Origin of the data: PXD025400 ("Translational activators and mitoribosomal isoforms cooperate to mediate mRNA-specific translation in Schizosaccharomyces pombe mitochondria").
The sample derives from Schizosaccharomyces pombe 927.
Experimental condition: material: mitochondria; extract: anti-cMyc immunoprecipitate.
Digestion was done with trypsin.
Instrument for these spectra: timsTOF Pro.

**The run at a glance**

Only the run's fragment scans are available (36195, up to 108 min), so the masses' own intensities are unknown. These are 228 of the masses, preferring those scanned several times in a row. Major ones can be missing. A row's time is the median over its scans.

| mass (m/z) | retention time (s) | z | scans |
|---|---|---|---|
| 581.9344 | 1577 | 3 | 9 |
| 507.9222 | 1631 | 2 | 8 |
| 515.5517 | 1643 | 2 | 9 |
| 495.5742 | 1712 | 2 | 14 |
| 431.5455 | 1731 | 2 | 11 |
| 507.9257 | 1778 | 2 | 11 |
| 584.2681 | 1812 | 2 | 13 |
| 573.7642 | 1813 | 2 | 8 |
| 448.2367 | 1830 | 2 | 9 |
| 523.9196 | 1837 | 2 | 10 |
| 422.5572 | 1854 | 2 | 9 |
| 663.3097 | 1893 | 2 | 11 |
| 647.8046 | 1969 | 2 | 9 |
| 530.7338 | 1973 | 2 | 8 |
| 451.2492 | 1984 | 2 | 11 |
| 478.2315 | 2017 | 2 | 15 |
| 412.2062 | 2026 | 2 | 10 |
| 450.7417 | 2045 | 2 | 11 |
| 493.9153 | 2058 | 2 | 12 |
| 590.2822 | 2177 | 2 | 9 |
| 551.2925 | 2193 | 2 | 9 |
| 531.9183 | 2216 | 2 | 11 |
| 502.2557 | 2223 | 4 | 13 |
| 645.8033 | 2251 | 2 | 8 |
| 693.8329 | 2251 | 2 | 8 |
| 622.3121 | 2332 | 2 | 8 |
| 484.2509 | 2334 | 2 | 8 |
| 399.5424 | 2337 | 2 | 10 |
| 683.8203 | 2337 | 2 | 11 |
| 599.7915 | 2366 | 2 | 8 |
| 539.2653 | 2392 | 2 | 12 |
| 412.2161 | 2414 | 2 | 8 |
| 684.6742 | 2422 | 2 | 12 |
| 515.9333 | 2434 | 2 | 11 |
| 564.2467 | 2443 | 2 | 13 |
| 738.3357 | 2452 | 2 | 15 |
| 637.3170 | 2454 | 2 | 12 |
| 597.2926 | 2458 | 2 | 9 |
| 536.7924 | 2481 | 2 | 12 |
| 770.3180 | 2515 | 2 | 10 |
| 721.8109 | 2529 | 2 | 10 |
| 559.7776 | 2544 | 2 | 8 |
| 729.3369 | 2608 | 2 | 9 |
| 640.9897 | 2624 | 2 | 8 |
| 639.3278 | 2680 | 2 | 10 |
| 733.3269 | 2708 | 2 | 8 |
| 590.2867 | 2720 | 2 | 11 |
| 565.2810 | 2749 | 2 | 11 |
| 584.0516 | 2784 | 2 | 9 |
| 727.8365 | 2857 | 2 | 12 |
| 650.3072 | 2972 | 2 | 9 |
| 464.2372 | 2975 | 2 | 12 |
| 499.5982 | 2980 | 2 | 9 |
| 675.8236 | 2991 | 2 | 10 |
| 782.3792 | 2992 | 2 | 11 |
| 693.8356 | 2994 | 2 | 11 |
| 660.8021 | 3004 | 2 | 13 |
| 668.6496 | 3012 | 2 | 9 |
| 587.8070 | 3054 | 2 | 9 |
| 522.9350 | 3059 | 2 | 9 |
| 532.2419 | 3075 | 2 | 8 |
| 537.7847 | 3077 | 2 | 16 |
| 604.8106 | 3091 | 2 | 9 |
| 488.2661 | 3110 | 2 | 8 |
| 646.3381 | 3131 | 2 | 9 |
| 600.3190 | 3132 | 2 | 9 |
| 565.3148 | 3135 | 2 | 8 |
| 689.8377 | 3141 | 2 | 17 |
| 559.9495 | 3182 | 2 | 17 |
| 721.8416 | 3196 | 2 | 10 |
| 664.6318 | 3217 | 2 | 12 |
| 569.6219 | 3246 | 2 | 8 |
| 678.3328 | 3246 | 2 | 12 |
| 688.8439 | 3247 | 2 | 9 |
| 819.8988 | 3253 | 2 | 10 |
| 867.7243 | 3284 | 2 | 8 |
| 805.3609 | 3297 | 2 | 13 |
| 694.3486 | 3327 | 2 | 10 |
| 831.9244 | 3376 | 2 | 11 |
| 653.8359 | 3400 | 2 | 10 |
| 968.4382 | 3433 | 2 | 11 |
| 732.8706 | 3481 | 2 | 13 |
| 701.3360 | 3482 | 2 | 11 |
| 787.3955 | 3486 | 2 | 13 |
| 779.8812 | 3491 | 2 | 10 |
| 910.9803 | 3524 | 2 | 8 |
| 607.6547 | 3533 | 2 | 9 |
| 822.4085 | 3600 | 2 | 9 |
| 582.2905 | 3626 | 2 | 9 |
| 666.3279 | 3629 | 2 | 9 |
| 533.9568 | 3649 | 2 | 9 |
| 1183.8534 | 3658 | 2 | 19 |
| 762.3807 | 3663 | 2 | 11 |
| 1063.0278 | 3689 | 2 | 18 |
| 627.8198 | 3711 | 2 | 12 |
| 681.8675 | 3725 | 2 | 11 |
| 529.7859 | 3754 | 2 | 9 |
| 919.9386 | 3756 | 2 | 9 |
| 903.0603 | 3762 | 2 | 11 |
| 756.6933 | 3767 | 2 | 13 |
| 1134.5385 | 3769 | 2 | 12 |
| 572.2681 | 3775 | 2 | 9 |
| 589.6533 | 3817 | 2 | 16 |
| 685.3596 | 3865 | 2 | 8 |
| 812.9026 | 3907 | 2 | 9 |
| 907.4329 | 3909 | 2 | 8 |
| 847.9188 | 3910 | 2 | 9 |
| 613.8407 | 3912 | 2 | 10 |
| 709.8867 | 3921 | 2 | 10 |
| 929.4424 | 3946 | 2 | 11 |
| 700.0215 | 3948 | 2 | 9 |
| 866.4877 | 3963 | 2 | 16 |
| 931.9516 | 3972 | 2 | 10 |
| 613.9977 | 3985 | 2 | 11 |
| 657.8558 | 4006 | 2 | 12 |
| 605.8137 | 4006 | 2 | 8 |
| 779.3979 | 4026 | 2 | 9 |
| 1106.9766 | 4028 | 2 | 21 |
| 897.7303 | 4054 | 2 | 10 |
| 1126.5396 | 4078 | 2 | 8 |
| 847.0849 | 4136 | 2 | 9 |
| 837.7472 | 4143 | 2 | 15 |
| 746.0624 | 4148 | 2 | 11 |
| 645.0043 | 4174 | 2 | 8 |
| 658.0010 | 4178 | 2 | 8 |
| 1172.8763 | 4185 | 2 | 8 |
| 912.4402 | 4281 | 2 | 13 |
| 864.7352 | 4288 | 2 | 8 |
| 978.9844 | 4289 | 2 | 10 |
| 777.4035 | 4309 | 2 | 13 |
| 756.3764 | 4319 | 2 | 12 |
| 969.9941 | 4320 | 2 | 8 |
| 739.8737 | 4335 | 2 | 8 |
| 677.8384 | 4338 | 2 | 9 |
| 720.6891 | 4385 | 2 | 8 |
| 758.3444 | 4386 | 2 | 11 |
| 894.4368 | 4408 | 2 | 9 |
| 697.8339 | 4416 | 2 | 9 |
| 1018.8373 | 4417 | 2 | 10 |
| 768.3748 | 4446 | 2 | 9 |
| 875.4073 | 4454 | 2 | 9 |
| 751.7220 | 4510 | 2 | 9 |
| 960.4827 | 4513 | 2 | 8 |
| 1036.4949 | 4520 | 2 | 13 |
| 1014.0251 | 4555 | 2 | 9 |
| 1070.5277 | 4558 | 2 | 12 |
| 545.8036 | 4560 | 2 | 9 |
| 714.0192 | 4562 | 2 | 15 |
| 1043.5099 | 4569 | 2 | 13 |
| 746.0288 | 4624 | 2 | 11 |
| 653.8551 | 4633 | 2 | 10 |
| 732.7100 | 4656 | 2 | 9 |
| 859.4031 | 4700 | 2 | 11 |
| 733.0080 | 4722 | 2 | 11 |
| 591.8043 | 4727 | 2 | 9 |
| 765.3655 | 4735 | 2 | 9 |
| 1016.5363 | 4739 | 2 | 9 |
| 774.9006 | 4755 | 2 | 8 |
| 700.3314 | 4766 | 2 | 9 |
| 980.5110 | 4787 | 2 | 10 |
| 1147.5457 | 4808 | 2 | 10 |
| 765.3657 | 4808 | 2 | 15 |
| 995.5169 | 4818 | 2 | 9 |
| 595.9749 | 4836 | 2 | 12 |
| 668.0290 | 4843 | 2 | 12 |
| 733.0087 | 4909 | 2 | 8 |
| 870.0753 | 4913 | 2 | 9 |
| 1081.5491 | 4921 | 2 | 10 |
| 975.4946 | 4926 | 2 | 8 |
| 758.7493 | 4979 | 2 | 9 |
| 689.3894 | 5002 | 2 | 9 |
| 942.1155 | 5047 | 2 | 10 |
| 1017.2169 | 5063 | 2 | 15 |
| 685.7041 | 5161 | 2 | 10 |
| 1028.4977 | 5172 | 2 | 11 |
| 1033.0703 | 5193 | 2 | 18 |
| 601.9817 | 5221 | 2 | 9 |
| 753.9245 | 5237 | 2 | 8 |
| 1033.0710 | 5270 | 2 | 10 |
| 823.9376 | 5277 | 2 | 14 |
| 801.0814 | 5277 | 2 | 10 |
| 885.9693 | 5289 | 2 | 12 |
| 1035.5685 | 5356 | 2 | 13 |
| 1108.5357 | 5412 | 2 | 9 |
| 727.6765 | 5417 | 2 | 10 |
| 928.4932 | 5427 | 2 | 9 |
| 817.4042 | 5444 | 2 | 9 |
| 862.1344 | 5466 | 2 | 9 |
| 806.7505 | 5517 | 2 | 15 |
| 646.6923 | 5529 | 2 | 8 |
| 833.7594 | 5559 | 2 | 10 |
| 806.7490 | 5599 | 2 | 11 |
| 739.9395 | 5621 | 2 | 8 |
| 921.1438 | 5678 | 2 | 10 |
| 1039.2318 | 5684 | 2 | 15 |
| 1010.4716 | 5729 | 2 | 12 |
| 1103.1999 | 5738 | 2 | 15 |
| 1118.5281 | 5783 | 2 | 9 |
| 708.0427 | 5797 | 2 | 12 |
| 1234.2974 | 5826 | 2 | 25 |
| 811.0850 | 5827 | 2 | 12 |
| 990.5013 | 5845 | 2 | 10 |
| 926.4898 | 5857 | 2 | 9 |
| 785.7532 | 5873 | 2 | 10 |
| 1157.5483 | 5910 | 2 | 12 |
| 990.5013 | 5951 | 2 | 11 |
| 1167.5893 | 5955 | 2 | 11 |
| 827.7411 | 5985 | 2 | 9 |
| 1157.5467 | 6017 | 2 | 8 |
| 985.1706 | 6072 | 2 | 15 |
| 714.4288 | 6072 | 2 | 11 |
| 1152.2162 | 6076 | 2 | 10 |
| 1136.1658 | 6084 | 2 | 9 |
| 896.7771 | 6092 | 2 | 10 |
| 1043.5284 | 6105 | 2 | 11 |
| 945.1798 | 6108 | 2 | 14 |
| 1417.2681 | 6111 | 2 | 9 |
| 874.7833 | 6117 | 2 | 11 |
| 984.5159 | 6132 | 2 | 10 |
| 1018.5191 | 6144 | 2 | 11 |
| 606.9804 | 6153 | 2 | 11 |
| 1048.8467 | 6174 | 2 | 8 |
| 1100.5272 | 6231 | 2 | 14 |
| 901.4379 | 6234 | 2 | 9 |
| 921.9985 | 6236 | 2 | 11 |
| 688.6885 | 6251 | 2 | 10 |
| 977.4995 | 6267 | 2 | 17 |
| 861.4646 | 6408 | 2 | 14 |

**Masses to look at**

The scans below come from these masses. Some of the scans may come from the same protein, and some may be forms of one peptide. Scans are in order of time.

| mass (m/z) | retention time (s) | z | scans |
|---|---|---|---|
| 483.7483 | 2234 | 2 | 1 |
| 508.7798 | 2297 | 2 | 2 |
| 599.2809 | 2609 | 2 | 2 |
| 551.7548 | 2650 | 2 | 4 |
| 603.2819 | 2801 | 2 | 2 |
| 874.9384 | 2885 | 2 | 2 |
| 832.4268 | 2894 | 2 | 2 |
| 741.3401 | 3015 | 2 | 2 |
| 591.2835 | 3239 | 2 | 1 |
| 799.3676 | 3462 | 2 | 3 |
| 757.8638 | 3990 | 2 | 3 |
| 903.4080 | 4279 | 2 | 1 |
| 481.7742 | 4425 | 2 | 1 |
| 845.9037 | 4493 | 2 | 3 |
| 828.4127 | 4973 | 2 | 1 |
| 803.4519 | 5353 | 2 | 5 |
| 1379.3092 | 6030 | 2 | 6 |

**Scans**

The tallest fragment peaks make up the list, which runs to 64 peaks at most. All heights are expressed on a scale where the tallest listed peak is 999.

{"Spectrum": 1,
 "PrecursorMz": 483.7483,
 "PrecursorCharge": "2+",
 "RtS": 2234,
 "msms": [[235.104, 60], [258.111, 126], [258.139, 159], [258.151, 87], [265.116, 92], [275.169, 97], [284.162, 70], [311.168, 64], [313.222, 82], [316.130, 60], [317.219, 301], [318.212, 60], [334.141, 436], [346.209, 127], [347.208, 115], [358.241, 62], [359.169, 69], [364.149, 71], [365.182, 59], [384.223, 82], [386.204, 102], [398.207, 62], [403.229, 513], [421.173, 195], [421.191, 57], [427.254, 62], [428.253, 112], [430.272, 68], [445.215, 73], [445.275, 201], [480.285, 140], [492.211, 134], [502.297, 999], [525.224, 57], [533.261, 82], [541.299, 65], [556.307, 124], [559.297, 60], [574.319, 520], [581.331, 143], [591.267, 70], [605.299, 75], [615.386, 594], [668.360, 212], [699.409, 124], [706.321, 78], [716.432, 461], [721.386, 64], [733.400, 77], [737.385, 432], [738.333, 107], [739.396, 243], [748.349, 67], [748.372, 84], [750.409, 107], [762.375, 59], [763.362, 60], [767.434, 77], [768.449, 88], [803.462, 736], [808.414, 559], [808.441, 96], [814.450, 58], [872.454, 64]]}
Matched peaks: y3 at 317.219, y4 at 445.275, y5 at 574.319, y6 at 737.385, y7 at 808.414, b7 at 763.362, y4-NH3 at 428.253, y5-H2O at 556.307, internal-AYE at 364.149, internal-YEQ at 421.173, internal-AYEQ at 492.211
Best match: SAAYEQLGK [0.99]
Protein: Probable mitochondrial import receptor subunit tom70 (tom70, O14217)
Likely also present: YSTLVGAQK [z=2] - y2 at 275.169, y3 at 346.209, y4 at 403.229, y5 at 502.297, y6 at 615.386, y7 at 716.432, y8 at 803.462

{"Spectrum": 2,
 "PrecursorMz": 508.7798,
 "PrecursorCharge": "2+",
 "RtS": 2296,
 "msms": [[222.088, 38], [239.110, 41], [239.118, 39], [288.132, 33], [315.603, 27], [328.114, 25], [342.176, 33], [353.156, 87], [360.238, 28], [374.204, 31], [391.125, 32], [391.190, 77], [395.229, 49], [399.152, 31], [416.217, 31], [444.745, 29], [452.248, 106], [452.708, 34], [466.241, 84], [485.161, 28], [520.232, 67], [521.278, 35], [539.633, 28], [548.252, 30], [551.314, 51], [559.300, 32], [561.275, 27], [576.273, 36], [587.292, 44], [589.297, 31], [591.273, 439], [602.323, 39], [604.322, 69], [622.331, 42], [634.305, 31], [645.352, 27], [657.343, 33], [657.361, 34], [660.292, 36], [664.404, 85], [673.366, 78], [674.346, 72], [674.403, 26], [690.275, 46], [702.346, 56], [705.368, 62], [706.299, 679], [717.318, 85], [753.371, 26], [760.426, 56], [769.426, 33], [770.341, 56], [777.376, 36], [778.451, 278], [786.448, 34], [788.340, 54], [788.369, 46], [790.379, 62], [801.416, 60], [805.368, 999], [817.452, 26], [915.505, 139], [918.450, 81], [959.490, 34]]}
Matched peaks: y3 at 395.229, y4 at 452.248, y5 at 551.314, y6 at 664.404, y7 at 778.451, y8 at 915.505, b2 at 239.110, b3 at 353.156, b4 at 466.241, b6 at 622.331, y7-H2O at 760.426, b6-H2O at 604.322, b7-H2O at 705.368
Best match: THNLVGTFK [0.99]
Protein: Probable mitochondrial import receptor subunit tom70 (tom70, O14217)
Likely also present: VIVDAETDR [z=2] - y5 at 591.273, y6 at 706.299, y7 at 805.368, y8 at 918.450

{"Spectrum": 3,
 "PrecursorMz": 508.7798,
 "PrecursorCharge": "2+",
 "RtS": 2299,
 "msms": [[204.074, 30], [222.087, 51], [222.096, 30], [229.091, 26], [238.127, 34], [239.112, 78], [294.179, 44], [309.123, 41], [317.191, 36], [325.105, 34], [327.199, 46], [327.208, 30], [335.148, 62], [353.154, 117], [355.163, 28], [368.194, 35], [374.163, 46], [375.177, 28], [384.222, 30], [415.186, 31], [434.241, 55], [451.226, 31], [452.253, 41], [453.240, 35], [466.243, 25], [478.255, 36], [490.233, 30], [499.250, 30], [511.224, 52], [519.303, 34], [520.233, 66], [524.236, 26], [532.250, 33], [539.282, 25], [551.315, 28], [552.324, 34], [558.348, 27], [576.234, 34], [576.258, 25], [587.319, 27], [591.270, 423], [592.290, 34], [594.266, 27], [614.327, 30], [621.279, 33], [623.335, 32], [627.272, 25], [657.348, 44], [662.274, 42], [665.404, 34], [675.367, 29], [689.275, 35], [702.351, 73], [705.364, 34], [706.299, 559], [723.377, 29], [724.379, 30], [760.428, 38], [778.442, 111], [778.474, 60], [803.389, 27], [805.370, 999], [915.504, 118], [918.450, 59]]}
Same precursor as scan 2 and at about the same time. Recurring here: scan 2's b2, b3, b4, y4, y5, y7 and y8.
Matched peaks: y2 at 294.179, y4 at 452.253, y5 at 551.315, y7 at 778.442, y8 at 915.504, b2 at 239.112, b3 at 353.154, b4 at 466.243, b7 at 723.377, y4-H2O at 434.241, y7-H2O at 760.428, b3-H2O at 335.148, b7-H2O at 705.364
Best match: THNLVGTFK [0.99]
Protein: Probable mitochondrial import receptor subunit tom70 (tom70, O14217)
Likely also present: VIVDAETDR [z=2] - y4 at 520.233, y5 at 591.270, y6 at 706.299, y7 at 805.370, y8 at 918.450

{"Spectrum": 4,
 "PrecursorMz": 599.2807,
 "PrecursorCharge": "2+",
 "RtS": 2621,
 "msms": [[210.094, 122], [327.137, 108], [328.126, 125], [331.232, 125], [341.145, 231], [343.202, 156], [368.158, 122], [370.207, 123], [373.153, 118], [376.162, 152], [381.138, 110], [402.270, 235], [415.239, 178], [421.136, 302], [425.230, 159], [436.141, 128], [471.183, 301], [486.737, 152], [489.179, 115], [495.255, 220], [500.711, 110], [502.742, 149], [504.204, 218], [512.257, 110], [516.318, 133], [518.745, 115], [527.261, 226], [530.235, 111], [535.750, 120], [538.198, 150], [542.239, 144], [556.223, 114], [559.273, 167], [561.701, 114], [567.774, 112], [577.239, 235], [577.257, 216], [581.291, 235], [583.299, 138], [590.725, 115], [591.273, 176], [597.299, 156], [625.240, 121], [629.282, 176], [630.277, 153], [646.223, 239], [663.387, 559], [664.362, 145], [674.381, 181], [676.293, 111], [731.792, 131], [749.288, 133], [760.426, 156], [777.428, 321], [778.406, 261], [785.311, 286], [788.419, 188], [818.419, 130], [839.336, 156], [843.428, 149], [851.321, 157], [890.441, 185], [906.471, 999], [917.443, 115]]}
Matched peaks: y3 at 331.232, y4 at 402.270, y5 at 516.318, y6 at 663.387, y7 at 777.428, y8 at 906.471, y9++ at 527.261, b4 at 421.136, y9-CH4SO++ at 495.255, y9-NH3++ at 518.745, b5-CH4SO at 471.183, internal-NAAI at 370.207, internal-NFN at 376.162, internal-M(+15.99)ENF at 538.198
Best match: GSM(+15.99)ENFNAAIK [0.99]
Protein: Probable mitochondrial import receptor subunit tom70 (tom70, O14217)

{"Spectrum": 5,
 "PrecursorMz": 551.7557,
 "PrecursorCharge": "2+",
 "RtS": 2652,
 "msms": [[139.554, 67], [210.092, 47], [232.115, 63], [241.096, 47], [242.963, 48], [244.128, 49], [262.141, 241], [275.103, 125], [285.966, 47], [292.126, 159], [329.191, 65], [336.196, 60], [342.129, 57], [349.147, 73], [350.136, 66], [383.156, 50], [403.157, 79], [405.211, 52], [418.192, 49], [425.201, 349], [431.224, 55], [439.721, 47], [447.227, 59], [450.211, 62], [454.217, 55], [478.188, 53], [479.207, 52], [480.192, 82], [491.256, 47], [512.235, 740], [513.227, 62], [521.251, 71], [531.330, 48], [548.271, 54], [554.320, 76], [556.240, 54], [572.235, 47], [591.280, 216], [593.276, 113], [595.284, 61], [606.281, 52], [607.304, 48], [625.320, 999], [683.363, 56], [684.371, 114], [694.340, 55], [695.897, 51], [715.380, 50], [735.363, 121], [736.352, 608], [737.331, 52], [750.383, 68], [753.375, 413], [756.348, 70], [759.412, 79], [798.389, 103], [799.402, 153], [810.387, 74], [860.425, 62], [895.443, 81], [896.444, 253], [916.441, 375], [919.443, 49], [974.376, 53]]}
Matched peaks: y2 at 262.141, y3 at 425.201, y4 at 512.235, y5 at 625.320, y6 at 753.375, y7 at 916.441, b3 at 350.136, b4 at 478.188, b5 at 591.280, y2-H2O at 244.128, y5-H2O at 607.304, y6-H2O at 735.363, y6-NH3 at 736.352, y7-NH3++ at 450.211, internal-YQL at 405.211
Best match: GEYQLSYDK [0.99]
Protein: Probable mitochondrial import receptor subunit tom70 (tom70, O14217)

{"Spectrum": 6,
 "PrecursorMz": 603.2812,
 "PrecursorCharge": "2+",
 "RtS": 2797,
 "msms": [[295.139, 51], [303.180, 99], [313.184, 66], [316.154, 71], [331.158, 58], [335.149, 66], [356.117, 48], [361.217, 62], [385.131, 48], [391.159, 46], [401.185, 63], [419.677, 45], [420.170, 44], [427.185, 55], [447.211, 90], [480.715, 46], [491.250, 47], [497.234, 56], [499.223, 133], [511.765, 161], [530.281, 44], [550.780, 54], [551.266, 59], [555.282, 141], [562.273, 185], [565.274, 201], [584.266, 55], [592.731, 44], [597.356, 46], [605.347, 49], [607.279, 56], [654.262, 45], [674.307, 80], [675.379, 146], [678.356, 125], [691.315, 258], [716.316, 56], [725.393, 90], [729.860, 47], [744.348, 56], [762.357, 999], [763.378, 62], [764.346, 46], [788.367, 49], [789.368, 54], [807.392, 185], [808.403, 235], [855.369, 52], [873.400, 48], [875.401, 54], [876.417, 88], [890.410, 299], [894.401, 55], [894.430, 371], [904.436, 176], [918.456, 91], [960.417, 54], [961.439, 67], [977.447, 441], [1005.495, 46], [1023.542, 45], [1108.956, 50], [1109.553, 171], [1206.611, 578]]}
Matched peaks: y2 at 335.149, y4 at 562.273, y5 at 691.315, y6 at 762.357, y7 at 890.410, y8 at 977.447, b3 at 316.154, y6-H2O at 744.348, y7-NH3 at 873.400, y8-NH3 at 960.417, y8-NH3++ at 480.715, b4-NH3 at 427.185, b5-H2O at 497.234
Best match: DISQAENLC(+57.02)R [0.99]
Protein: Probable mitochondrial import receptor subunit tom70 (tom70, O14217)

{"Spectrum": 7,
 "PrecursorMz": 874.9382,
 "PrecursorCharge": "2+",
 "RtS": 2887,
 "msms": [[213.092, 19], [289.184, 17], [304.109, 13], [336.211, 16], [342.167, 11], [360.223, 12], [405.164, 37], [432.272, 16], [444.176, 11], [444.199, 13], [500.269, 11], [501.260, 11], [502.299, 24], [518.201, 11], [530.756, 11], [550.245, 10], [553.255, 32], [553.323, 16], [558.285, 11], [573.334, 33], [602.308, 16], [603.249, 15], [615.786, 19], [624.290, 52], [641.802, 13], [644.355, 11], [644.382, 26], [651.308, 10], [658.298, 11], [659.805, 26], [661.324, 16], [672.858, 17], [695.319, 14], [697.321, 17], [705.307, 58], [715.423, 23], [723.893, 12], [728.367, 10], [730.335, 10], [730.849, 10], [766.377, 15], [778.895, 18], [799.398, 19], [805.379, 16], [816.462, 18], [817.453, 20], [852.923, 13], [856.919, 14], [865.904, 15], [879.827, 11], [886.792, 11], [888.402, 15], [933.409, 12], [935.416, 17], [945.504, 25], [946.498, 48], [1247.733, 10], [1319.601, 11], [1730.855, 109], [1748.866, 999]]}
Matched peaks: y3 at 289.184, y4 at 360.223, y6 at 502.299, y7 at 573.334, y8 at 644.382, y9 at 715.423, y10 at 816.462, y11 at 945.504, y14++ at 644.355, y15++ at 672.858, b3 at 304.109, b4 at 405.164, b7 at 705.307, b9 at 933.409, b11++ at 553.255, b13++ at 624.290, b14++ at 659.805, b15++ at 695.319, b16++ at 730.849, b17++ at 766.377, y17-H2O++ at 778.895, b5-H2O at 444.176, b13-NH3++ at 615.786, b14-NH3++ at 651.308, prec at 1748.866
Best match: SSETGKDVETAAAAAAAAK [0.99]
Protein: Probable mitochondrial import receptor subunit tom70 (tom70, O14217)

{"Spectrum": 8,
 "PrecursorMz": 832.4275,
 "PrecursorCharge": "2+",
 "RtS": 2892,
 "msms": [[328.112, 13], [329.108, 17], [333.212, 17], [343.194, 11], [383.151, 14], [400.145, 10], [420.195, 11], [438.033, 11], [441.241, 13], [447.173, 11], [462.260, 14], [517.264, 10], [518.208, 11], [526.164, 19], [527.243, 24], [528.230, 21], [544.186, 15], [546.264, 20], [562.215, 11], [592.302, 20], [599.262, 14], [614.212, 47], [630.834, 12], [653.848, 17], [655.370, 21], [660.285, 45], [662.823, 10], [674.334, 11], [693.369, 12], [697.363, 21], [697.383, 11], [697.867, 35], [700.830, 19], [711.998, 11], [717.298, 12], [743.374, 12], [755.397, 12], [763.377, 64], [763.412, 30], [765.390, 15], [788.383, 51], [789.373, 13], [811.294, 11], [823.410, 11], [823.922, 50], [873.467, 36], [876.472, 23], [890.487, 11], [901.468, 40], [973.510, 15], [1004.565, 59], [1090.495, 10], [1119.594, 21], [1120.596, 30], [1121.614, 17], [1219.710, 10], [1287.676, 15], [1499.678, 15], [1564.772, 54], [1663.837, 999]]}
Matched peaks: y3 at 333.212, y4 at 462.260, y7 at 763.377, y8 at 876.472, y9 at 1004.565, y10 at 1119.594, y15 at 1564.772, b7 at 660.285, b8 at 788.383, b9 at 901.468, y6-H2O at 674.334, y12-H2O at 1287.676, b6-H2O at 527.243, b14-H2O++ at 700.830, a9 at 873.467, prec-H2O++ at 823.410, prec-NH3++ at 823.922, prec at 1663.837, internal-TEES at 447.173
Best match: VGDSSVDKIATEESVK [0.90]
Protein: Probable mitochondrial import receptor subunit tom70 (tom70, O14217)

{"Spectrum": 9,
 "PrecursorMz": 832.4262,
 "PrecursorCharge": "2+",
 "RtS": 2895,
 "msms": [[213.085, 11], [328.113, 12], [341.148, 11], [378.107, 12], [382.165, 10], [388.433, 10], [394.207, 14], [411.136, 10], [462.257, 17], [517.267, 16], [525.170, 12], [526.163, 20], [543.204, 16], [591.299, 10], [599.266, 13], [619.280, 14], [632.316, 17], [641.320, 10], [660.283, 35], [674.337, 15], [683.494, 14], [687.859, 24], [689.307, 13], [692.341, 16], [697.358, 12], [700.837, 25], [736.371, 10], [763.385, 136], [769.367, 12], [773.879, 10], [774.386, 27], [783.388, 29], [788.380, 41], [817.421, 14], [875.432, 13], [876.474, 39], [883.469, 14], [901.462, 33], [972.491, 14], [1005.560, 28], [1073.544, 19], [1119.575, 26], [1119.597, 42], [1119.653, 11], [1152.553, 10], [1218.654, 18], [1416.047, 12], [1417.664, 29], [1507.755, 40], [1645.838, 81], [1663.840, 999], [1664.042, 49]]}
The same precursor as scan 8 and at about the same time. The peaks in common include that scan's b7, b8, b9, y4, y7, y8 and y10.
Matched peaks: y4 at 462.257, y5 at 591.299, y6 at 692.341, y7 at 763.385, y8 at 876.474, y10 at 1119.597, y11 at 1218.654, y14 at 1507.755, b7 at 660.283, b8 at 788.380, b9 at 901.462, b10 at 972.491, b11 at 1073.544, y6-H2O at 674.337, y13-H2O++ at 687.859, y15-H2O++ at 773.879, y15-NH3++ at 774.386, b4-H2O at 341.148, b9-H2O at 883.469, b14-H2O++ at 700.837, prec at 1663.840
Best match: VGDSSVDKIATEESVK [0.99]
Protein: Probable mitochondrial import receptor subunit tom70 (tom70, O14217)

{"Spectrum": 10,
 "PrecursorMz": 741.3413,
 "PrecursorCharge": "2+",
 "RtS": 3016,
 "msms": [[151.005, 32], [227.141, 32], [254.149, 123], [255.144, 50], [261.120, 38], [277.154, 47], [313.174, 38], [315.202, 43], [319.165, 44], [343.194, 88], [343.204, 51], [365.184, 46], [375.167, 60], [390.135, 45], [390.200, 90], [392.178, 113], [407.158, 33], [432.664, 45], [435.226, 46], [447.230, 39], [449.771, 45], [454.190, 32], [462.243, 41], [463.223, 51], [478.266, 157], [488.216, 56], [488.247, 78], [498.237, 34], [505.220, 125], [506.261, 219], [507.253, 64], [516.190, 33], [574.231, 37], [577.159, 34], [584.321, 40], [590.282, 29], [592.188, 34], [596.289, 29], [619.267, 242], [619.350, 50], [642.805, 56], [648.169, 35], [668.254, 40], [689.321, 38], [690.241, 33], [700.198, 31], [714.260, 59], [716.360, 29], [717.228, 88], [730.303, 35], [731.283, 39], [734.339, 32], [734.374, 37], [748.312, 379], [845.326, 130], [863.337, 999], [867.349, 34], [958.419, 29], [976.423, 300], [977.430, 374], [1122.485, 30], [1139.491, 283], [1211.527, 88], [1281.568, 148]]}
Matched peaks: y3 at 390.200, y4 at 505.220, y5 at 619.267, y6 at 748.312, y7 at 863.337, y8 at 976.423, y9 at 1139.491, y11 at 1281.568, b4 at 343.194, b5 at 506.261, b6 at 619.350, b7 at 734.374, y6-H2O at 730.303, y6-NH3 at 731.283, y7-H2O at 845.326, y8-H2O at 958.419, b3-H2O at 254.149, b5-H2O at 488.247, b7-H2O at 716.360, a4 at 315.202, a5 at 478.266, internal-YL at 277.154, internal-AYLD at 463.223
Best match: LSAAYLDENDNEK [0.99]
Protein: Probable mitochondrial import receptor subunit tom70 (tom70, O14217)

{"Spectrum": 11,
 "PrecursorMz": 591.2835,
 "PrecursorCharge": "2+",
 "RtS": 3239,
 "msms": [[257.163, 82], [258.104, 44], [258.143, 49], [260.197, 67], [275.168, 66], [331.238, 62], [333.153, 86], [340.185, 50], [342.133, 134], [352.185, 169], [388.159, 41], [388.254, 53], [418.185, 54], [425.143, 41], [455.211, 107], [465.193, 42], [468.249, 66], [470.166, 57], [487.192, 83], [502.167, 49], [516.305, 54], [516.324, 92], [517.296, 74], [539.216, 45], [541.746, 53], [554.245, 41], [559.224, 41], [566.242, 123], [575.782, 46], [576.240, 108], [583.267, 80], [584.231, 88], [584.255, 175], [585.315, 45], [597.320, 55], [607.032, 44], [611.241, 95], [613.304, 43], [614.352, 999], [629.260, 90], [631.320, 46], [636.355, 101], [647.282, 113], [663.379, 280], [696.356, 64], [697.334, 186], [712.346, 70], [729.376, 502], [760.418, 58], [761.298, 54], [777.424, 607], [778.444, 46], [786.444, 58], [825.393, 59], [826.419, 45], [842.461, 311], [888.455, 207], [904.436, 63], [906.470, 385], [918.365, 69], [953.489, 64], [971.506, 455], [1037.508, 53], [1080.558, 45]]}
Relative to scan 4, this peptide measures about 15.99 Da lighter. Recurring here: scan 4's y3, y5, y6, y7 and y8.
Matched peaks: y2 at 260.197, y3 at 331.238, y5 at 516.305, y6 at 663.379, y7 at 777.424, y8 at 906.470, y9 at 1037.508, y8-H2O at 888.455, b5-NH3 at 502.167, internal-FNA at 333.153
Best match: GSMENFNAAIK [0.99]
Protein: Probable mitochondrial import receptor subunit tom70 (tom70, O14217)

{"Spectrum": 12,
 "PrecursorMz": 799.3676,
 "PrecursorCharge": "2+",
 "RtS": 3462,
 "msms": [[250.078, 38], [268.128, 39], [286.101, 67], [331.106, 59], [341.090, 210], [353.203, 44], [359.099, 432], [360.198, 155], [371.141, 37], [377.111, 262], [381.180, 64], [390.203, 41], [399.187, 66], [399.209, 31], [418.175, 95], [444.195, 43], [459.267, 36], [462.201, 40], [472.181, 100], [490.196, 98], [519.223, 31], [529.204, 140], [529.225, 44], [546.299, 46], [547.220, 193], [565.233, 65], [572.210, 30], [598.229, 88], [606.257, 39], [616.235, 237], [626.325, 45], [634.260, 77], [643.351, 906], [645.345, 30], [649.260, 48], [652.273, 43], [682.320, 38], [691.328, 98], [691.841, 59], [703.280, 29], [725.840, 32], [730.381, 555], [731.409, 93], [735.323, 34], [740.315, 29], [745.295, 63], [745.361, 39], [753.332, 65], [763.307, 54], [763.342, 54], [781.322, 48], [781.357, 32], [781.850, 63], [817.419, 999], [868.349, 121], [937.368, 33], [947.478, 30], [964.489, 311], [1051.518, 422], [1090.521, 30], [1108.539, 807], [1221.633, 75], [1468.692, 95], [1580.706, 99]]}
Matched peaks: y3 at 360.198, y4 at 459.267, y5 at 546.299, y6 at 643.351, y7 at 730.381, y8 at 817.419, y9 at 964.489, y10 at 1051.518, y11 at 1108.539, y12 at 1221.633, y13++ at 691.328, y14 at 1468.692, b3 at 377.111, b4 at 490.196, b5 at 547.220, b6 at 634.260, b7 at 781.322, b8 at 868.349, y6-NH3 at 626.325, y11-H2O at 1090.521, y13-H2O++ at 682.320, y14-H2O++ at 725.840, b3-H2O at 359.099, b4-H2O at 472.181, b5-H2O at 529.204, b6-H2O at 616.235, b7-H2O at 763.307, b9-H2O at 937.368, a4 at 462.201, a5 at 519.223, a6 at 606.257, internal-SC(+57.02)LG at 418.175
Best match: ESC(+57.02)LGSFSSPSVNAR [0.99]
Protein: Probable mitochondrial import receptor subunit tom70 (tom70, O14217)

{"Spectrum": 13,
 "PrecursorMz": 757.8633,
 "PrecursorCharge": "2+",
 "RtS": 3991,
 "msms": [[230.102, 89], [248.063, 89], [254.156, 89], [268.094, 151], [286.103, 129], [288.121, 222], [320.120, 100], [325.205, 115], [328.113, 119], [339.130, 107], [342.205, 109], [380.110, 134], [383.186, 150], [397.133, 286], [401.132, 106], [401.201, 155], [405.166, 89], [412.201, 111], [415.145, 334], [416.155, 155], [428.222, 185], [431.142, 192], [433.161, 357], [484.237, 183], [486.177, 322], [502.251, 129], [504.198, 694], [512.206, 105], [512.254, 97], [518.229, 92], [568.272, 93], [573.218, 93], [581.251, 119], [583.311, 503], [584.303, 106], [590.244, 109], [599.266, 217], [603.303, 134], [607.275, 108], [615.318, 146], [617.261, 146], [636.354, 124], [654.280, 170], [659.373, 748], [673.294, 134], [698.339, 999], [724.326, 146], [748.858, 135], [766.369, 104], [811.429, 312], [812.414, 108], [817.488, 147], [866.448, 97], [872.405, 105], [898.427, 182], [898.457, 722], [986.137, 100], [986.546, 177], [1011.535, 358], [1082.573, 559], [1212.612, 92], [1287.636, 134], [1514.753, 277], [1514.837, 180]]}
Matched peaks: y5 at 583.311, y6 at 698.339, y7 at 811.429, y8 at 898.457, y9 at 1011.535, y10 at 1082.573, b4 at 433.161, b5 at 504.198, b3-H2O at 286.103, b4-H2O at 415.145, b5-H2O at 486.177, b6-H2O at 599.266, a4 at 405.166, prec-H2O++ at 748.858, internal-SEA at 288.121
Best match: DTSEALSLDSSYVK [0.90]
Protein: Probable mitochondrial import receptor subunit tom70 (tom70, O14217)

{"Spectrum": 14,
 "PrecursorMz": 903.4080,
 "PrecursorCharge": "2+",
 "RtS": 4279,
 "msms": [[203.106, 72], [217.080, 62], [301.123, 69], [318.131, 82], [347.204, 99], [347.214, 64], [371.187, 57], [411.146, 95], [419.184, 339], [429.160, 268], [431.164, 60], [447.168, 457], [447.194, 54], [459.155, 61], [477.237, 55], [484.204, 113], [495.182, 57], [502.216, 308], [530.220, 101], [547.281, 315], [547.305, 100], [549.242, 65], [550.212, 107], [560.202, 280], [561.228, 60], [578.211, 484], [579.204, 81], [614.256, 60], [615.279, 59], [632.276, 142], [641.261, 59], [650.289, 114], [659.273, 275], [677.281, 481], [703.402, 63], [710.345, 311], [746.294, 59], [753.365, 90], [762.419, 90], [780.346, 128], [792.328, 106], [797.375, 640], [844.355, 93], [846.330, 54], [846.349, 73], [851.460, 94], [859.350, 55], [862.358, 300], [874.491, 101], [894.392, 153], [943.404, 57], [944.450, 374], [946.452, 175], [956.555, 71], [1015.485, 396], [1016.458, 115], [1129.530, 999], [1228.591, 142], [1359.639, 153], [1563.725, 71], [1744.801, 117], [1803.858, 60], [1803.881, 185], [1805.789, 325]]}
Matched peaks: y3 at 347.204, y5 at 547.281, y6 at 710.345, y7 at 797.375, y8 at 944.450, y9 at 1015.485, y10 at 1129.530, y11 at 1228.591, y12 at 1359.639, b3 at 318.131, b4 at 447.168, b5 at 578.211, b6 at 677.281, b8 at 862.358, y7-NH3 at 780.346, b4-H2O at 429.160, b5-H2O at 560.202, b6-H2O at 659.273, b8-H2O at 844.355, a2 at 203.106, prec-H2O++ at 894.392, prec at 1805.789, internal-ES at 217.080, internal-SEMV at 447.194
Best match: TESEMVNAFSYAEATR [0.99]
Protein: Probable mitochondrial import receptor subunit tom70 (tom70, O14217)

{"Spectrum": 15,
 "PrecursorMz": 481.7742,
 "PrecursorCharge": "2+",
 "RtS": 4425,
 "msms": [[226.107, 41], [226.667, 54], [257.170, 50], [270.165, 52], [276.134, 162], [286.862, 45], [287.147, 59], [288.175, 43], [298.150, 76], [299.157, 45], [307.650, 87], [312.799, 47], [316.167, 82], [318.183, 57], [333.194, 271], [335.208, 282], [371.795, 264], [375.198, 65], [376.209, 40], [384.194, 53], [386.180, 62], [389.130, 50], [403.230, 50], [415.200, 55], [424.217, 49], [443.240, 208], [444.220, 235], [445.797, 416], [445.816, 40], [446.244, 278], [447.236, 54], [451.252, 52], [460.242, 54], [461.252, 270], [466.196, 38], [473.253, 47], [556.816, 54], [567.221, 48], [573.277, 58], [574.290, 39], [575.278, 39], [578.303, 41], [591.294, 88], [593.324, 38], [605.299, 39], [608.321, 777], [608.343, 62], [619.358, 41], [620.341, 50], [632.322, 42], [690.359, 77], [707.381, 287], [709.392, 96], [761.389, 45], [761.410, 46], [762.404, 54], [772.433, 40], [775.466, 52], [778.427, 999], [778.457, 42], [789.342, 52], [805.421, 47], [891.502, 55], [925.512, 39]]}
Matched peaks: y2 at 333.194, y3 at 461.252, y4 at 608.321, y6 at 778.427, y2-NH3 at 316.167, y3-H2O at 443.240, y4-NH3 at 591.294, y5-NH3 at 690.359, internal-FQ at 276.134, internal-AVF at 318.183, internal-AVFQ at 446.244
Best match: ALAVFQWK [0.99]
Protein: Probable mitochondrial import receptor subunit tom70 (tom70, O14217)

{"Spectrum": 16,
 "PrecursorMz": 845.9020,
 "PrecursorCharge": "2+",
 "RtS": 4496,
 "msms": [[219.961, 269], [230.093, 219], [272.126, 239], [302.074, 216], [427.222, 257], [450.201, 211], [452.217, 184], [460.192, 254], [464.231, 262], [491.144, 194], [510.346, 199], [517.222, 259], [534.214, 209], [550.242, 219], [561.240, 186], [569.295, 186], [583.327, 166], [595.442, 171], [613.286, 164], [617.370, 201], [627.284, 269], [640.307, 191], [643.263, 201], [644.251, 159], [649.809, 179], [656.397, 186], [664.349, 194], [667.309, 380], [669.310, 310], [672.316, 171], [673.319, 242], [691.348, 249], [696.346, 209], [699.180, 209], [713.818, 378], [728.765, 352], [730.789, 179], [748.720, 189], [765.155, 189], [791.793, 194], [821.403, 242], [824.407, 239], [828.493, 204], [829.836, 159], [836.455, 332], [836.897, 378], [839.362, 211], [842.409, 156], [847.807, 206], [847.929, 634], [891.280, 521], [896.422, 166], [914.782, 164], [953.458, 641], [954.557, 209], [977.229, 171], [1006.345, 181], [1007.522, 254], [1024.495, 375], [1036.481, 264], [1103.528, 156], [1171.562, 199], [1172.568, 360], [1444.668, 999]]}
Matched peaks: y8 at 953.458, y9 at 1024.495, y10 at 1171.562, y13 at 1444.668, b6 at 667.309, prec-H2O++ at 836.897, internal-AEA at 272.126
Best match: FVSGEFAEAISDYQK [0.90]
Protein: Probable mitochondrial import receptor subunit tom70 (tom70, O14217)

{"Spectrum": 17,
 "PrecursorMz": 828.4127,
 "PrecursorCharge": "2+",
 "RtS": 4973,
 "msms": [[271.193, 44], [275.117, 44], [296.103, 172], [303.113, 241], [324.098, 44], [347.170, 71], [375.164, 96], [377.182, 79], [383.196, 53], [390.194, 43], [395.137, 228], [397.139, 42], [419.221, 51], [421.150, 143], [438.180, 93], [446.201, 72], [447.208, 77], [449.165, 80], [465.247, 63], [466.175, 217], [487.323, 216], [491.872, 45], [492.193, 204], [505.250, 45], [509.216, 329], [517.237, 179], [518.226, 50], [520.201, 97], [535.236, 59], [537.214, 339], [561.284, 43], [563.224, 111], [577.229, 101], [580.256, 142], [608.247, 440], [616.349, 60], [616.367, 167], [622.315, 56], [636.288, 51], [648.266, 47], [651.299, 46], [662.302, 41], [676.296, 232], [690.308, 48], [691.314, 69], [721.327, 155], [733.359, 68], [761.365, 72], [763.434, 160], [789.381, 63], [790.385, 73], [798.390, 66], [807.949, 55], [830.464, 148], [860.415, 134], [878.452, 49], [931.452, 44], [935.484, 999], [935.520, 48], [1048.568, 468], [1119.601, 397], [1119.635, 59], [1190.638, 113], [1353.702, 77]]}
Matched peaks: y4 at 487.323, y5 at 616.367, y6 at 763.434, y7 at 878.452, y8 at 935.484, y9 at 1048.568, y10 at 1119.601, y11 at 1190.638, y12 at 1353.702, b3 at 303.113, b4 at 466.175, b5 at 537.214, b6 at 608.247, b7 at 721.327, a3 at 275.117, a4 at 438.180, a5 at 509.216, a6 at 580.256, internal-C(+57.02)Y-CO at 296.103, internal-C(+57.02)Y at 324.098, internal-AC(+57.02)Y at 395.137, internal-GDFE at 449.165, internal-DFEQ at 520.201
Best match: AAC(+57.02)YAAIGDFEQVIK [0.99]
Protein: Probable mitochondrial import receptor subunit tom70 (tom70, O14217)

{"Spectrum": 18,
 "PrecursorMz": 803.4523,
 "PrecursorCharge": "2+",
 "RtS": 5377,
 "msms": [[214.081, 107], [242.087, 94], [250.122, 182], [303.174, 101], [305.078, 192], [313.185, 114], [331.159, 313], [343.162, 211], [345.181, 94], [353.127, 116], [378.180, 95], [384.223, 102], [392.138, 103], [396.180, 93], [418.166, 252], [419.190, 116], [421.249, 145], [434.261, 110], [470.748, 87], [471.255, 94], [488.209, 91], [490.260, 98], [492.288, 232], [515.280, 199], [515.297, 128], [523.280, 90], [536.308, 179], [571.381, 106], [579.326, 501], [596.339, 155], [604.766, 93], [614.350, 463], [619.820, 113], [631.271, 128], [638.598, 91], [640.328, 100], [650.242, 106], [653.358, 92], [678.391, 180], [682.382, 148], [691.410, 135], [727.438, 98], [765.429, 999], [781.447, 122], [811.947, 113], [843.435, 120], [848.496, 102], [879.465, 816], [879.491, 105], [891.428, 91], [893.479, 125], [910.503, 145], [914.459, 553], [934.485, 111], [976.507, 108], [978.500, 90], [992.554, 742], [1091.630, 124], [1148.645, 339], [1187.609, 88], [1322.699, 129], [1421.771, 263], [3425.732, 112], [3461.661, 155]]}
Matched peaks: y3 at 421.249, y4 at 492.288, y5 at 579.326, y6 at 678.391, y7 at 765.429, y8 at 879.465, y9 at 992.554, y10 at 1091.630, y11 at 1148.645, y13 at 1322.699, y14 at 1421.771, b6 at 515.280, b7 at 614.350, b8 at 727.438, b7-H2O at 596.339, b10-H2O at 910.503, internal-VSSG at 331.159, internal-GVLN at 384.223
Best match: AIVSSGVLNSVSAFVR [0.99]
Protein: Probable mitochondrial import receptor subunit tom70 (tom70, O14217)

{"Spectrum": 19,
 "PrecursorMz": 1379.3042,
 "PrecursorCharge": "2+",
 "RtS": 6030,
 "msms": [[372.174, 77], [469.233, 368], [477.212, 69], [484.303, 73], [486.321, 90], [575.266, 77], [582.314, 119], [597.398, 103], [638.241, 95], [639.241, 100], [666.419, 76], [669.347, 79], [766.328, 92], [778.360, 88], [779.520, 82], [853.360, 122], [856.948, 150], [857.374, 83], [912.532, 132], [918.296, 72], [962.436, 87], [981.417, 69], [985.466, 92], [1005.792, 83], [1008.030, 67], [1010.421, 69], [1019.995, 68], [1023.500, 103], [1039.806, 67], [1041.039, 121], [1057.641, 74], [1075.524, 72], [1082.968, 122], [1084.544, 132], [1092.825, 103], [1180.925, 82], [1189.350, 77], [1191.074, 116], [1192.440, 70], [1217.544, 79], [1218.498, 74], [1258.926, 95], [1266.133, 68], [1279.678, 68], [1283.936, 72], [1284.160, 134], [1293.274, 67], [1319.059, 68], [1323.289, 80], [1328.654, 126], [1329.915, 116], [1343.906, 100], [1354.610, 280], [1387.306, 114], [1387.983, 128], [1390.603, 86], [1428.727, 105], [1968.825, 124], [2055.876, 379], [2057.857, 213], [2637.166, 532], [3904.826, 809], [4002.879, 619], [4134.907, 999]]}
Matched peaks: no ion series assigned
Best match: none found

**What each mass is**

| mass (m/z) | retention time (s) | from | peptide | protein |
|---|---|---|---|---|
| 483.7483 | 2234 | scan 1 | SAAYEQLGK | tom70 |
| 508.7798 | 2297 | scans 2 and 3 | THNLVGTFK | tom70 |
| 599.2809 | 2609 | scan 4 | GSM(+15.99)ENFNAAIK | tom70 |
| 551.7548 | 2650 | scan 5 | GEYQLSYDK | tom70 |
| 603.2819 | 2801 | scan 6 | DISQAENLC(+57.02)R | tom70 |
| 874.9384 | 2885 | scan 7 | SSETGKDVETAAAAAAAAK | tom70 |
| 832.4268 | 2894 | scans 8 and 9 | VGDSSVDKIATEESVK | tom70 |
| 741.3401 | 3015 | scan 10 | LSAAYLDENDNEK | tom70 |
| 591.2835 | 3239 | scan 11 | GSMENFNAAIK | tom70 |
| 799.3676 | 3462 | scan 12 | ESC(+57.02)LGSFSSPSVNAR | tom70 |
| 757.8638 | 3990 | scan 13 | DTSEALSLDSSYVK | tom70 |
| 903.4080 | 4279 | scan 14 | TESEMVNAFSYAEATR | tom70 |
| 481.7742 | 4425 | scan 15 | ALAVFQWK | tom70 |
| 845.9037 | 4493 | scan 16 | FVSGEFAEAISDYQK | tom70 |
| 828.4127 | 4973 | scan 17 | AAC(+57.02)YAAIGDFEQVIK | tom70 |
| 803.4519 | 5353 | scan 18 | AIVSSGVLNSVSAFVR | tom70 |
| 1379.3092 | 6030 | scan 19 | unassigned | - |

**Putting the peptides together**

- Scans 1, 2, 3, 4, 5, 6, 7, 8, 9, 10, 11, 12, 13, 14, 15, 16, 17 and 18: 15 peptides of Probable mitochondrial import receptor subunit tom70 (tom70, O14217). These scans cover residues 12-27, 93-111, 125-140, 191-219, 225-233, 323-331, 334-357, 365-375, 387-399, 426-440, 530-537, 539-548 and 590-605 of its 625 residues.